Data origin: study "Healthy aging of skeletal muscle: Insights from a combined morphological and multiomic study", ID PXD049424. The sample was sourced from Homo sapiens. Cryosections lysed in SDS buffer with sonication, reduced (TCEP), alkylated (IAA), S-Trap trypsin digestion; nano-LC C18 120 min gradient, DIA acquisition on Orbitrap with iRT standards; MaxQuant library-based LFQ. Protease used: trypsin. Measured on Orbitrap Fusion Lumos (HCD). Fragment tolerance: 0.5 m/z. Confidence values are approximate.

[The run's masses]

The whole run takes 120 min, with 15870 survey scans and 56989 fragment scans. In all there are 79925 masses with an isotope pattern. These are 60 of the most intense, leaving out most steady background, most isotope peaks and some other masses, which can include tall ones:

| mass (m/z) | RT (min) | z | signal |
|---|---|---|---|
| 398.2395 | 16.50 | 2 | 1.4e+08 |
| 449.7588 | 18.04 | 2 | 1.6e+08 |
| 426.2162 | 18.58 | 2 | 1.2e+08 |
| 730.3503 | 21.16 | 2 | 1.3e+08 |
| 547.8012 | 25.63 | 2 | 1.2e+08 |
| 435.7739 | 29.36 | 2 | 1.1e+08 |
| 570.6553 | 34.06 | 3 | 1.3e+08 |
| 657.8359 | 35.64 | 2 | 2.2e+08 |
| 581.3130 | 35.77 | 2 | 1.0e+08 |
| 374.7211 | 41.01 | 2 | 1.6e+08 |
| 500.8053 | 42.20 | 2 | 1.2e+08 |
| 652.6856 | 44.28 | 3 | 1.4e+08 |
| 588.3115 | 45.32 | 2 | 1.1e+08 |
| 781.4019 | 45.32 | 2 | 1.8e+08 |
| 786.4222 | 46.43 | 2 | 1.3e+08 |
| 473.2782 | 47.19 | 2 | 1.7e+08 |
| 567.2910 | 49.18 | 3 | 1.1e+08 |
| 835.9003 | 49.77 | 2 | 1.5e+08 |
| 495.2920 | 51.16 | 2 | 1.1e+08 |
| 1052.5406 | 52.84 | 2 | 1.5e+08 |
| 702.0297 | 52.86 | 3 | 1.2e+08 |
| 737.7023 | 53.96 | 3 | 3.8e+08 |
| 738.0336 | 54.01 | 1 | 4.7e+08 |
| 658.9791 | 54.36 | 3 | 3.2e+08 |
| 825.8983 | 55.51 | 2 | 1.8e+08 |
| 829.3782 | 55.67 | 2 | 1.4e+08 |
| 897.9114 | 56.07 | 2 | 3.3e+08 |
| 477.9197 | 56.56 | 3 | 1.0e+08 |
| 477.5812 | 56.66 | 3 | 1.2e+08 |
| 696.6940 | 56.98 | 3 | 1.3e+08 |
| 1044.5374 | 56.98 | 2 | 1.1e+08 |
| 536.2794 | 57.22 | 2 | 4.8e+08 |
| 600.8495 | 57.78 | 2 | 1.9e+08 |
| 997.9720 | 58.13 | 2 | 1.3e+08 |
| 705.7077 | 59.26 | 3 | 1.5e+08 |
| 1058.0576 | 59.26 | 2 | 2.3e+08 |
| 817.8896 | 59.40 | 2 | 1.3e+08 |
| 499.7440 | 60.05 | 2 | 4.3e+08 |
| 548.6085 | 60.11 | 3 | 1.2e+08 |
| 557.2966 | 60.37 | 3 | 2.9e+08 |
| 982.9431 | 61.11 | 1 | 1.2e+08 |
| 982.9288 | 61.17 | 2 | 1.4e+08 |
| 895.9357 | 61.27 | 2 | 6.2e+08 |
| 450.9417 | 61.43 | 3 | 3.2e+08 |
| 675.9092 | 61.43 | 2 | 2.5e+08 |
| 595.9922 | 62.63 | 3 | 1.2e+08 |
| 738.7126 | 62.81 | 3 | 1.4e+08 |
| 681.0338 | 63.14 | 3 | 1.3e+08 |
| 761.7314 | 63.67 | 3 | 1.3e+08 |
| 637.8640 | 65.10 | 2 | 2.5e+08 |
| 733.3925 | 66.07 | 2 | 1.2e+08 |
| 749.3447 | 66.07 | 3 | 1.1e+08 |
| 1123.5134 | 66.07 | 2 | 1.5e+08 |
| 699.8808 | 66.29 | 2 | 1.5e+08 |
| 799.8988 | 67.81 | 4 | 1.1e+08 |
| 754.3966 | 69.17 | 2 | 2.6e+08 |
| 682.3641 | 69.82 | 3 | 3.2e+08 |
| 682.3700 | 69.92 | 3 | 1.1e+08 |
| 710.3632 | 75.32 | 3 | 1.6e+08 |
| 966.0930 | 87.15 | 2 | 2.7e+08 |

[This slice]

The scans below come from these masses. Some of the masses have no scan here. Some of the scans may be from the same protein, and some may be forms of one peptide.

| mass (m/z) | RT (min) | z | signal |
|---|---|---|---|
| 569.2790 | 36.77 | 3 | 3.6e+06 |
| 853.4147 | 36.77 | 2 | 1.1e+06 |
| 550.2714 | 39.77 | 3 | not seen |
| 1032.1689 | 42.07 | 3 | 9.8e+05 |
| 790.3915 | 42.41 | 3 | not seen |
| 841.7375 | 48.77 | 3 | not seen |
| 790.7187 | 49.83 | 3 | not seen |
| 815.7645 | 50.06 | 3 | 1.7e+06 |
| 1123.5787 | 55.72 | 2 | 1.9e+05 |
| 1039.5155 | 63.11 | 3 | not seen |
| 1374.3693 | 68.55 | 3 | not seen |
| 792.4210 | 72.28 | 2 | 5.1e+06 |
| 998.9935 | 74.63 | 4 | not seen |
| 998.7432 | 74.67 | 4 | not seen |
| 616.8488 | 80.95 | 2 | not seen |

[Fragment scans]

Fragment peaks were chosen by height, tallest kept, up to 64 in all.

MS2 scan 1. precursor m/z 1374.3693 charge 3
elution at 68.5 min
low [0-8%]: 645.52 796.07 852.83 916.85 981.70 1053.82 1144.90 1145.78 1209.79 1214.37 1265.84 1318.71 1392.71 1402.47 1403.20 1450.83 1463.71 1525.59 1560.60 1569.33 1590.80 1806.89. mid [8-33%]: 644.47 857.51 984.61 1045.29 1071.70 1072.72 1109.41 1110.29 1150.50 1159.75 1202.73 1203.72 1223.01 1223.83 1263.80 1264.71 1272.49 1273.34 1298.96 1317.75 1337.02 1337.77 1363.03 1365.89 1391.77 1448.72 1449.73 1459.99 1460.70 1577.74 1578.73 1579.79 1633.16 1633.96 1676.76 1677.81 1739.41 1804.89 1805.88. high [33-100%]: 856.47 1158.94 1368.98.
Best candidate: KVHEEEIRELQAQLQ(deam)EQQVQVEMDMSKPDLTAALR (doubtful); or KVHEEEIRELQ(deam)AQLQEQQVQVEMDMSKPDLTAALR (doubtful); or KVHEEEIRELQAQ(deam)LQEQQVQVEMDMSKPDLTAALR (doubtful); or KVHEEEIRELQAQLQEQ(deam)QVQVEMDMSKPDLTAALR (doubtful)
The site of the modification is ambiguous.
Fragment ions, taking the likeliest candidate: {"856.47": "y8", "1158.94": "b19 2+", "1109.41": "b18 2+", "1202.73": "y11", "1298.96": "y33 3+", "1223.01": "b20 2+", "644.47": "y6", "857.51": "y8 isotope", "1577.74": "y14", "1578.73": "y14 isotope", "1071.70": "y10", "1365.89": "y24 2+", "1633.16": "b27 2+", "1203.72": "y11 isotope", "1337.02": "b22 2+", "1739.41": "b29 2+", "1676.76": "y15", "1317.75": "y12", "1460.70": "b24 2+", "1677.81": "y15 isotope", "1263.80": "b21-H2O 2+ or b10", "1448.72": "y13", "1449.73": "y13 isotope", "1072.72": "y10 isotope", "984.61": "y9", "1804.89": "y16", "1391.77": "b11", "645.52": "y6 isotope", "1569.33": "b26 2+", "1318.71": "y12 isotope", "1214.37": "b20-H2O 2+", "981.70": "b16 2+", "1209.79": "y21 2+", "796.07": "b13 2+", "1392.71": "b11 isotope", "1590.80": "b13"}

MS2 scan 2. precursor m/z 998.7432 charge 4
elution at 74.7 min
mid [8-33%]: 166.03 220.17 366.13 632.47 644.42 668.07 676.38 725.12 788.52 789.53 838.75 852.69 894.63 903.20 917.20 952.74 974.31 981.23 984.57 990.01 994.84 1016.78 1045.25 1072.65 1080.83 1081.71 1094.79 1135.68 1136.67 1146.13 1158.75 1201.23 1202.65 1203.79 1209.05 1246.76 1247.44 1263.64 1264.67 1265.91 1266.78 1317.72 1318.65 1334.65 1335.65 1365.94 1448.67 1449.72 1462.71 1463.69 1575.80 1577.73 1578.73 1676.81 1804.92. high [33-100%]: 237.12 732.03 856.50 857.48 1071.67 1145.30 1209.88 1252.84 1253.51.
Best candidate: VHEEEIRELQAQLQEQQVQVEMDMSKPDLTAALR (fairly confident)
Fragment ions: {"856.50": "y8", "237.12": "b2", "1252.84": "y32 3+", "732.03": "b12 2+", "1209.88": "y31 3+", "857.48": "y8 isotope", "1071.67": "y10", "1145.30": "y20 2+", "668.07": "b11 2+", "1045.25": "b17 2+", "952.74": "y17 2+", "632.47": "b10 2+", "903.20": "y16 2+", "1072.65": "y10 isotope", "1577.73": "y14", "644.42": "y6", "1016.78": "y18 2+", "1135.68": "b9", "1265.91": "y22 2+", "852.69": "b14 2+", "366.13": "b3", "1202.65": "y11", "1080.83": "y19 2+", "1317.72": "y12", "1448.67": "y13", "1209.05": "y21 2+", "917.20": "b15 2+", "1094.79": "b18 2+", "1263.64": "b10", "788.52": "b13 2+", "981.23": "b16 2+", "1136.67": "b9 isotope", "1462.71": "b12", "1578.73": "y14 isotope", "1334.65": "b11", "984.57": "y9", "1203.79": "y11 isotope", "1449.72": "y13 isotope", "1158.75": "b19 2+", "1335.65": "b11 isotope", "1264.67": "b10 isotope", "1463.69": "b12 isotope", "725.12": "y13 2+", "1676.81": "y15", "1575.80": "b13", "1804.92": "y16", "1318.65": "y12 isotope"}

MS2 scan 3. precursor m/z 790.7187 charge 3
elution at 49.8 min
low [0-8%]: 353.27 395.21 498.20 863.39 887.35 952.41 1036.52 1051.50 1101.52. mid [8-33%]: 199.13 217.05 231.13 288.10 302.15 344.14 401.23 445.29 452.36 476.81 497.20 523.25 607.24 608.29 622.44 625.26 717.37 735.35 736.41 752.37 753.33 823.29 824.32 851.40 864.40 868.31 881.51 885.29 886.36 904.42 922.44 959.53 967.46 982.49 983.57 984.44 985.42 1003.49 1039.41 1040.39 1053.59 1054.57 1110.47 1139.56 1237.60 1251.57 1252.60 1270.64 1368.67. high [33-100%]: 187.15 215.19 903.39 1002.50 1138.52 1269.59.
Best candidate: TIETR(cit)DGEVVSEATQQQHEVL (fairly confident)
Fragment ions: {"187.15": "a2", "215.19": "b2", "1002.50": "b9", "903.39": "b8", "1269.59": "y11", "982.49": "y8", "753.33": "y6", "1053.59": "y9", "1270.64": "y11 isotope", "497.20": "y4", "1003.49": "b9 isotope", "984.44": "b9-H2O", "904.42": "b8 isotope", "344.14": "b3", "886.36": "b8-NH3", "881.51": "y7", "231.13": "y2", "1368.67": "y12", "1054.57": "y9 isotope", "302.15": "b5 2+", "625.26": "y5", "983.57": "y8 isotope", "864.40": "y7-NH3 or b16-H2O 2+", "735.35": "y6-H2O", "445.29": "b4", "885.29": "b8-H2O or y16 2+", "1251.57": "y11-H2O", "717.37": "b6", "1252.60": "y11-H2O isotope", "452.36": "b8 2+", "1101.52": "b10", "863.39": "y7-H2O", "887.35": "b8-NH3 isotope", "498.20": "y4 isotope", "1036.52": "y9-NH3"}

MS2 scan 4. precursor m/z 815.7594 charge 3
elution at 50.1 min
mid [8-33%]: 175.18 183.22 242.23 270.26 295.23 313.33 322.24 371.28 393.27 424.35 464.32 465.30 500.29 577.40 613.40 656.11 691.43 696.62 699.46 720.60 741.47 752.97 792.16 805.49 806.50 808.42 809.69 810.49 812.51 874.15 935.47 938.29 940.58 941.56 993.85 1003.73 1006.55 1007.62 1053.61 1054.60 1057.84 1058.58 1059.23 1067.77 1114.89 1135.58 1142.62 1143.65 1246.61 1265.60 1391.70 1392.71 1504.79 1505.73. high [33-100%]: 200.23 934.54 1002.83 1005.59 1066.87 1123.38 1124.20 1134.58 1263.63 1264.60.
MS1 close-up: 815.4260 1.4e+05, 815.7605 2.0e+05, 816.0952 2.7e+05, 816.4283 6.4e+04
Best candidate: AKLQEEIQLKEEAEN(deam)NLAAFR (tentative); or AKLQEEIQ(deam)LKEEAENNLAAFR (tentative); or AKLQEEIQLKEEAENN(deam)LAAFR (doubtful)
The site of the modification is ambiguous.
Fragment ions, taking the likeliest candidate: {"1123.38": "y19 2+", "1066.87": "y18 2+", "200.23": "b2", "1002.83": "y17 2+", "464.32": "y4", "1006.55": "y9", "1053.61": "b9", "313.33": "b3", "393.27": "y3", "792.16": "y20 3+", "940.58": "b8", "295.23": "b3-H2O", "691.43": "y6", "806.50": "y7", "812.51": "b7", "656.11": "b11 2+", "577.40": "y5", "874.15": "y15 2+", "699.46": "b6", "1054.60": "b9 isotope", "808.42": "y14-H2O 2+", "175.18": "y1", "720.60": "b12 2+", "322.24": "y2", "183.22": "b2-NH3", "941.56": "b8 isotope", "1246.61": "y11-H2O", "465.30": "y4 isotope", "1007.62": "y9 isotope", "424.35": "b4-NH3"}

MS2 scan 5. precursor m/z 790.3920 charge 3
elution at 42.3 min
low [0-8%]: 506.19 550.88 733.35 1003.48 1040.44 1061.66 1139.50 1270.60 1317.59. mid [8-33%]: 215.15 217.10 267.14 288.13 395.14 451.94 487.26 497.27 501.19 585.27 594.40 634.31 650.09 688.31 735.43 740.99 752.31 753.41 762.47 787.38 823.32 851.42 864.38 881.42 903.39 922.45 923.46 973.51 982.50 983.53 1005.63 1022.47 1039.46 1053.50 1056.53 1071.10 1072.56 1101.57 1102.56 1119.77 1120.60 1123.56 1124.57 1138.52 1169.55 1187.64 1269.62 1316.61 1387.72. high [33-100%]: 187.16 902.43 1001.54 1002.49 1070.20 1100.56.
Relative to scan 3, the neutral mass is about 0.98 Da lighter. Shared peaks include that scan's b2, b8 2+, y4, y6, y7, y8, y9 and y11.
Best candidate: TIETRDGEVVSEATQQQHEVL (confident)
Fragment ions: {"1001.54": "b9", "902.43": "b8", "1100.56": "b10", "1070.20": "b19 2+", "187.16": "a2", "1002.49": "b9 isotope", "1101.57": "b10 isotope", "982.50": "y8", "1269.62": "y11", "903.39": "b8 isotope", "1316.61": "b12", "497.27": "y4", "215.15": "b2", "1187.64": "b11", "1119.77": "b20 2+", "1053.50": "y9", "973.51": "a9", "753.41": "y6", "1387.72": "b13", "451.94": "b8 2+", "735.43": "y6-H2O", "881.42": "y7", "1005.63": "b18 2+", "1169.55": "b11-H2O", "501.19": "b9 2+", "594.40": "b11 2+", "585.27": "b11-H2O 2+", "550.88": "b10 2+", "1317.59": "b12 isotope", "1270.60": "y11 isotope"}

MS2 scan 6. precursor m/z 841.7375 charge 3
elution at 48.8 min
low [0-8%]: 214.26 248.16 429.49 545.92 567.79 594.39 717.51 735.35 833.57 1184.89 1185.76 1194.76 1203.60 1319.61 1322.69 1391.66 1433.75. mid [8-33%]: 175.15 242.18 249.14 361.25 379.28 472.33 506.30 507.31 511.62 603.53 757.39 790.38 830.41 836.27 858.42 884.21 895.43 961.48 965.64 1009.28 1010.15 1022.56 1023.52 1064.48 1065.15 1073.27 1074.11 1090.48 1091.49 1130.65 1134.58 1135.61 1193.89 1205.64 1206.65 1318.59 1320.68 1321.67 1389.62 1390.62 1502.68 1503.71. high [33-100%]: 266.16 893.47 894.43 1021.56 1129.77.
Best candidate: HQIQSYTCEIDALKGTNDSLMR (confident)
Fragment ions: {"893.47": "y8", "1129.77": "y20 2+", "1021.56": "y9", "266.16": "b2", "894.43": "y8 isotope", "1073.27": "y19 2+", "1009.28": "y18 2+ or b18 2+", "1090.48": "b9", "506.30": "y4", "1320.68": "y12", "1022.56": "y9 isotope", "1205.64": "y11", "830.41": "a7", "249.14": "b2-NH3", "379.28": "b3 or b6 2+", "1134.58": "y10", "361.25": "b3-H2O", "1389.62": "b12", "1321.67": "y12 isotope", "603.53": "y11 2+", "1091.49": "b9 isotope", "1193.89": "y21 2+", "1135.61": "y10 isotope", "1318.59": "b11", "1390.62": "b12 isotope", "1502.68": "b13", "884.21": "y16 2+", "1206.65": "y11 isotope", "1064.48": "y19-NH3 2+ or y19-H2O 2+", "1503.71": "b13 isotope", "858.42": "b7", "961.48": "b8", "175.15": "y1", "757.39": "b6", "965.64": "y17 2+", "1319.61": "b11 isotope", "735.35": "y6", "545.92": "b9 2+", "594.39": "b5", "1433.75": "y13", "717.51": "y13 2+", "567.79": "y10 2+", "1203.60": "b10", "833.57": "y15 2+", "248.16": "b2-H2O"}

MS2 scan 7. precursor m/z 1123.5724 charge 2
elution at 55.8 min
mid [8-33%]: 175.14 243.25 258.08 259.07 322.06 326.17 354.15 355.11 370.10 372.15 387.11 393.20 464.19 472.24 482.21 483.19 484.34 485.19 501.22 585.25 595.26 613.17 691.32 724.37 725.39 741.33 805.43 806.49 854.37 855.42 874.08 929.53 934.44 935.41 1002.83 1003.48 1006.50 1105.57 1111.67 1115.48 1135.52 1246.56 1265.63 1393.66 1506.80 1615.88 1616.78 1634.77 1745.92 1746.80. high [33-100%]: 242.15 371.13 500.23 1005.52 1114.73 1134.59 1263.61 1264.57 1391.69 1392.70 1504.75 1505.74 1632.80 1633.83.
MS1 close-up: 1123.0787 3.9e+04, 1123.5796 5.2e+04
Best candidate: LQEEIQLKEEAENNLAAFR picked at isotope +1 (tentative); or LQEEIQLKEEAEN(deam)NLAAFR (doubtful)
Fragment ions, taking the likeliest candidate: {"1263.61": "y11", "1392.70": "y12 isotope", "1391.69": "y12", "500.23": "b4", "1264.57": "y11 isotope", "242.15": "b2", "1134.59": "y10", "1504.75": "y13", "1505.74": "y13 isotope", "1633.83": "y14 isotope", "1005.52": "y9", "1632.80": "y14", "371.13": "b3", "934.44": "y8", "613.17": "b5", "1135.52": "y10 isotope", "741.33": "b6", "483.19": "b4-NH3", "1006.50": "y9 isotope", "393.20": "y3", "854.37": "b7", "464.19": "y4", "1111.67": "b9", "1746.80": "y15 isotope", "501.22": "b4 isotope", "175.14": "y1", "805.43": "y7", "1745.92": "y15", "855.42": "b7 isotope", "322.06": "y2", "354.15": "b3-NH3", "724.37": "b6-NH3", "585.25": "a5", "595.26": "b5-H2O", "1246.56": "y11-NH3", "482.21": "b4-H2O", "472.24": "a4", "691.32": "y6", "935.41": "y8 isotope"}

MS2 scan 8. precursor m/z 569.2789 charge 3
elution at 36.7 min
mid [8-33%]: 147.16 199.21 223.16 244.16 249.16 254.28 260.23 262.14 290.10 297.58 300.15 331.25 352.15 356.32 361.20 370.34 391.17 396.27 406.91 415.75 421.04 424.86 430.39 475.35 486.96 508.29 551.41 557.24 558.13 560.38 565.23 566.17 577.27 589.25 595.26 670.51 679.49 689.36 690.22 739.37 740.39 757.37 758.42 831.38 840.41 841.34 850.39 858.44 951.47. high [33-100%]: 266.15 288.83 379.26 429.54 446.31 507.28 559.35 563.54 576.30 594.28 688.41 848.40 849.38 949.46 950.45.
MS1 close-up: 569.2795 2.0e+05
Compared with scan 6, this peptide measures about 817.38 Da lighter. Shared peaks include scan 6's b2, b5, b6 and b7. Moved by the same mass, divided by the ion's charge: that scan's y15 2+ to 424.86 (y7 2+ here), y16 2+ to 475.35 (y8 2+ here), y17 2+ to 557.24 (y9 2+ here).
Best candidate: HQIQSYTC(cam)EIDALK (confident)
Fragment ions: {"949.46": "y8", "848.40": "y7", "594.28": "b5", "576.30": "b5-H2O", "688.41": "y6", "559.35": "y5", "507.28": "b4", "266.15": "b2", "950.45": "y8 isotope", "379.26": "b3", "563.54": "parent-H2O 3+", "429.54": "b7 2+", "849.38": "y7 isotope", "446.31": "y4", "757.37": "b6", "331.25": "y3", "147.16": "y1", "739.37": "b6-H2O", "424.86": "y7 2+", "595.26": "b5 isotope", "840.41": "b7-H2O", "254.28": "b4 2+", "361.20": "b3-H2O", "689.36": "y6 isotope", "260.23": "y2", "560.38": "y5 isotope", "758.42": "b6 isotope", "475.35": "y8 2+", "858.44": "b7", "679.49": "b11-H2O 2+", "508.29": "b4 isotope", "249.16": "b2-NH3", "831.38": "y7-NH3", "565.23": "b9-H2O 2+", "841.34": "b7-H2O isotope", "557.24": "y9 2+"}

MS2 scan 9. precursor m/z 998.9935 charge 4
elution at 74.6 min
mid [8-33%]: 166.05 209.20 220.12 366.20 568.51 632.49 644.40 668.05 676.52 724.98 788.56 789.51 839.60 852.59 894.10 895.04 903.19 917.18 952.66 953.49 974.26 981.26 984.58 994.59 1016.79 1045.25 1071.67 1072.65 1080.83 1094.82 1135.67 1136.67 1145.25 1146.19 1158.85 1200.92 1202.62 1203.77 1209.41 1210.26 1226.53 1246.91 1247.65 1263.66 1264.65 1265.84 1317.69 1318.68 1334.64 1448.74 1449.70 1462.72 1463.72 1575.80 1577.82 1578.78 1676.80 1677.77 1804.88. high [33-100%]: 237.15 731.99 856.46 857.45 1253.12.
Best candidate: VHEEEIRELQAQLQEQQ(deam)VQVEMDMSKPDLTAALR (doubtful); or VHEEEIRELQAQLQEQ(deam)QVQVEMDMSKPDLTAALR (doubtful); or VHEEEIRELQAQLQEQQVQVEMDMSKPDLTAALR picked at isotope +1 (doubtful); or VHEEEIRELQAQLQ(deam)EQQVQVEMDMSKPDLTAALR (doubtful)
Fragment ions, taking the likeliest candidate: {"856.46": "y8", "237.15": "b2", "1253.12": "y32 3+", "731.99": "b12 2+", "857.45": "y8 isotope", "1071.67": "y10", "1577.82": "y14", "952.66": "y17 2+", "632.49": "b10 2+", "644.40": "y6", "903.19": "y16 2+", "1072.65": "y10 isotope", "1202.62": "y11", "1263.66": "b10", "788.56": "b13 2+", "668.05": "b11 2+", "1317.69": "y12", "1334.64": "b11", "1135.67": "b9", "1448.74": "y13", "1578.78": "y14 isotope", "984.58": "y9", "852.59": "b14 2+", "1203.77": "y11 isotope", "917.18": "b15 2+", "366.20": "b3", "1462.72": "b12", "981.26": "b16 2+", "1136.67": "b9 isotope", "1676.80": "y15", "1463.72": "b12 isotope", "209.20": "a2", "1449.70": "y13 isotope", "1264.65": "b10 isotope", "1804.88": "y16", "1318.68": "y12 isotope", "1575.80": "b13", "1677.77": "y15 isotope", "568.51": "b9 2+"}

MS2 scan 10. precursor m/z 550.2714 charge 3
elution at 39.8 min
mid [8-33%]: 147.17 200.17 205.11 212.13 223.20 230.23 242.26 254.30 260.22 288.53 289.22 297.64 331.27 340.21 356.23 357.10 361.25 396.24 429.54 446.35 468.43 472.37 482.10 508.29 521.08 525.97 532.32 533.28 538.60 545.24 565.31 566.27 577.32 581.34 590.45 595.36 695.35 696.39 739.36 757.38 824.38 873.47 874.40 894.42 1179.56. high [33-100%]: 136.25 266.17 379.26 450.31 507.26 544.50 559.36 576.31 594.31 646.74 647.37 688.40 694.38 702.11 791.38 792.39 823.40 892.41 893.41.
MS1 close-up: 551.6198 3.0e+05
Relative to scan 8, this peptide measures about 57.02 Da lighter. Recurring here: that scan's b5, b6, y1, y2, y3, y4, y5 and y6. Shifted by that mass, divided by the ion's charge: that scan's y7 to 791.38, y7 2+ to 396.24, y8 to 892.41.
Best candidate: HQIQSYTCEIDALK (confident)
Fragment ions: {"892.41": "y8", "791.38": "y7", "136.25": "Imm-Y", "594.31": "b5", "576.31": "b5-H2O", "893.41": "y8 isotope", "792.39": "y7 isotope", "507.26": "b4", "266.17": "b2", "379.26": "b3", "559.36": "y5", "688.40": "y6", "544.50": "parent-H2O 3+", "446.35": "y4", "577.32": "b5-H2O isotope", "595.36": "b5 isotope", "331.27": "y3", "147.17": "y1", "396.24": "y7 2+", "297.64": "b5 2+", "739.36": "b6-H2O", "254.30": "b4 2+", "361.25": "b3-H2O", "757.38": "b6", "472.37": "b8-H2O 2+", "260.22": "y2", "508.29": "b4 isotope", "242.26": "y2-H2O"}

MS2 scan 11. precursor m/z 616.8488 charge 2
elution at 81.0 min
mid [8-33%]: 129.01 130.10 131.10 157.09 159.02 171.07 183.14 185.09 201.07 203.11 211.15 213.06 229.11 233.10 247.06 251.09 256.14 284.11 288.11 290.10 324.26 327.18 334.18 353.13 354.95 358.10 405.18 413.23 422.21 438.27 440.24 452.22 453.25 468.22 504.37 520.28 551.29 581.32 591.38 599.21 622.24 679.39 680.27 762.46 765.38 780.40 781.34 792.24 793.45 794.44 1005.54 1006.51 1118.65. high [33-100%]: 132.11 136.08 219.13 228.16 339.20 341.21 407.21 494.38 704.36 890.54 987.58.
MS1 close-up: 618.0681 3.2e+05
Best candidate: INLPIQTYSAL (confident)
Fragment ions: {"228.16": "b2", "136.08": "Imm-Y", "132.11": "y1", "341.21": "b3", "203.11": "y2", "1005.54": "y9", "679.39": "b6", "438.27": "b4", "211.15": "b2-NH3", "290.10": "y3", "551.29": "b5", "780.40": "b7", "762.46": "b7-H2O", "1006.51": "y9 isotope", "324.26": "b3-NH3", "453.25": "y4", "185.09": "y2-H2O", "680.27": "b6 isotope"}

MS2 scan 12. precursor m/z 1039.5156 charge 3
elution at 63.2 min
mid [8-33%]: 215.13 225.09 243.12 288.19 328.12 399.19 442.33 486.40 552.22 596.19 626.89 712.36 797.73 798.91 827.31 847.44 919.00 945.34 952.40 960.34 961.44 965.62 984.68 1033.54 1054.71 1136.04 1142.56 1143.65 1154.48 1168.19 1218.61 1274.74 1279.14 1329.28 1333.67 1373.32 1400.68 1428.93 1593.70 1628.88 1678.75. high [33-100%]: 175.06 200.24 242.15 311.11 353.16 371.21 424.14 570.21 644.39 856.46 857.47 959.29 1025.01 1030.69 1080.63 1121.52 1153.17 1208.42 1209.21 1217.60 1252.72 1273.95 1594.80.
Best candidate: ELQAQLQEQQ(deam)VQVEMDM(ox)SKPDLTAALR (tentative); or ELQAQLQEQQVQ(deam)VEMDM(ox)SKPDLTAALR (doubtful); or ELQAQLQ(deam)EQQVQVEMDM(ox)SKPDLTAALR (doubtful); or ELQAQLQEQQVQVEMDM(ox)SKPDLTAALR picked at isotope +1 (doubtful)
Fragment ions, taking the likeliest candidate: {"856.46": "y8", "353.16": "b3-H2O", "857.47": "y8 isotope", "1273.95": "y22 2+", "644.39": "y6", "570.21": "b5", "371.21": "b3", "1217.60": "y21 2+", "1025.01": "y18 2+", "175.06": "y1", "1218.61": "y11", "797.73": "y14 2+", "288.19": "y2", "552.22": "b5-H2O", "984.68": "y9", "1329.28": "y23-H2O 2+", "215.13": "a2", "1033.54": "parent-H2O 3+", "1333.67": "y12", "225.09": "b2-H2O", "1593.70": "y14", "827.31": "b14 2+", "442.33": "b4"}

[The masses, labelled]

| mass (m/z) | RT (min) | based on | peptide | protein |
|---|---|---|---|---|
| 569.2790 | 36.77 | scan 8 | HQIQSYTC(cam)EIDALK | DES |
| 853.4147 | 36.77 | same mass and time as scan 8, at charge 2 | HQIQSYTC(cam)EIDALK | DES |
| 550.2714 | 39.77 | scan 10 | HQIQSYTCEIDALK | DES |
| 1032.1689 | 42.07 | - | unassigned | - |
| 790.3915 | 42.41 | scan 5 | TIETRDGEVVSEATQQQHEVL | DES |
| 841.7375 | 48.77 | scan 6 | HQIQSYTCEIDALKGTNDSLMR | DES |
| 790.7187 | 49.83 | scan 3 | TIETR(cit)DGEVVSEATQQQHEVL | DES |
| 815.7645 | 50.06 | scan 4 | AKLQEEIQLKEEAEN(deam)NLAAFR (site uncertain) | DES |
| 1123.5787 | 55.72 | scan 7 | LQEEIQLKEEAENNLAAFR picked at isotope +1 (only a guess) | DES, if the peptide is right |
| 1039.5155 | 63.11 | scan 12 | ELQAQLQEQQ(deam)VQVEMDM(ox)SKPDLTAALR (only a guess) | DES, if the peptide is right |
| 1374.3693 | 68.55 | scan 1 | KVHEEEIRELQAQLQ(deam)EQQVQVEMDMSKPDLTAALR (only a guess) | DES, if the peptide is right |
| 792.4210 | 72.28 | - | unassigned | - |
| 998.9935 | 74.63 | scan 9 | VHEEEIRELQAQLQEQQ(deam)VQVEMDMSKPDLTAALR (modification uncertain) | DES |
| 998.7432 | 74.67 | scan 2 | VHEEEIRELQAQLQEQQVQVEMDMSKPDLTAALR | DES |
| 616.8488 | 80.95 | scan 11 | INLPIQTYSAL | DES |

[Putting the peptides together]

- Scans 2, 3, 4, 5, 6, 8, 9, 10 and 11: 6 peptides of Desmin (DES, P17661). These scans cover residues 192-212, 242-275, 326-347, 416-426 and 450-470 of its 470 residues. Scans 1, 7 and 12 may belong here too.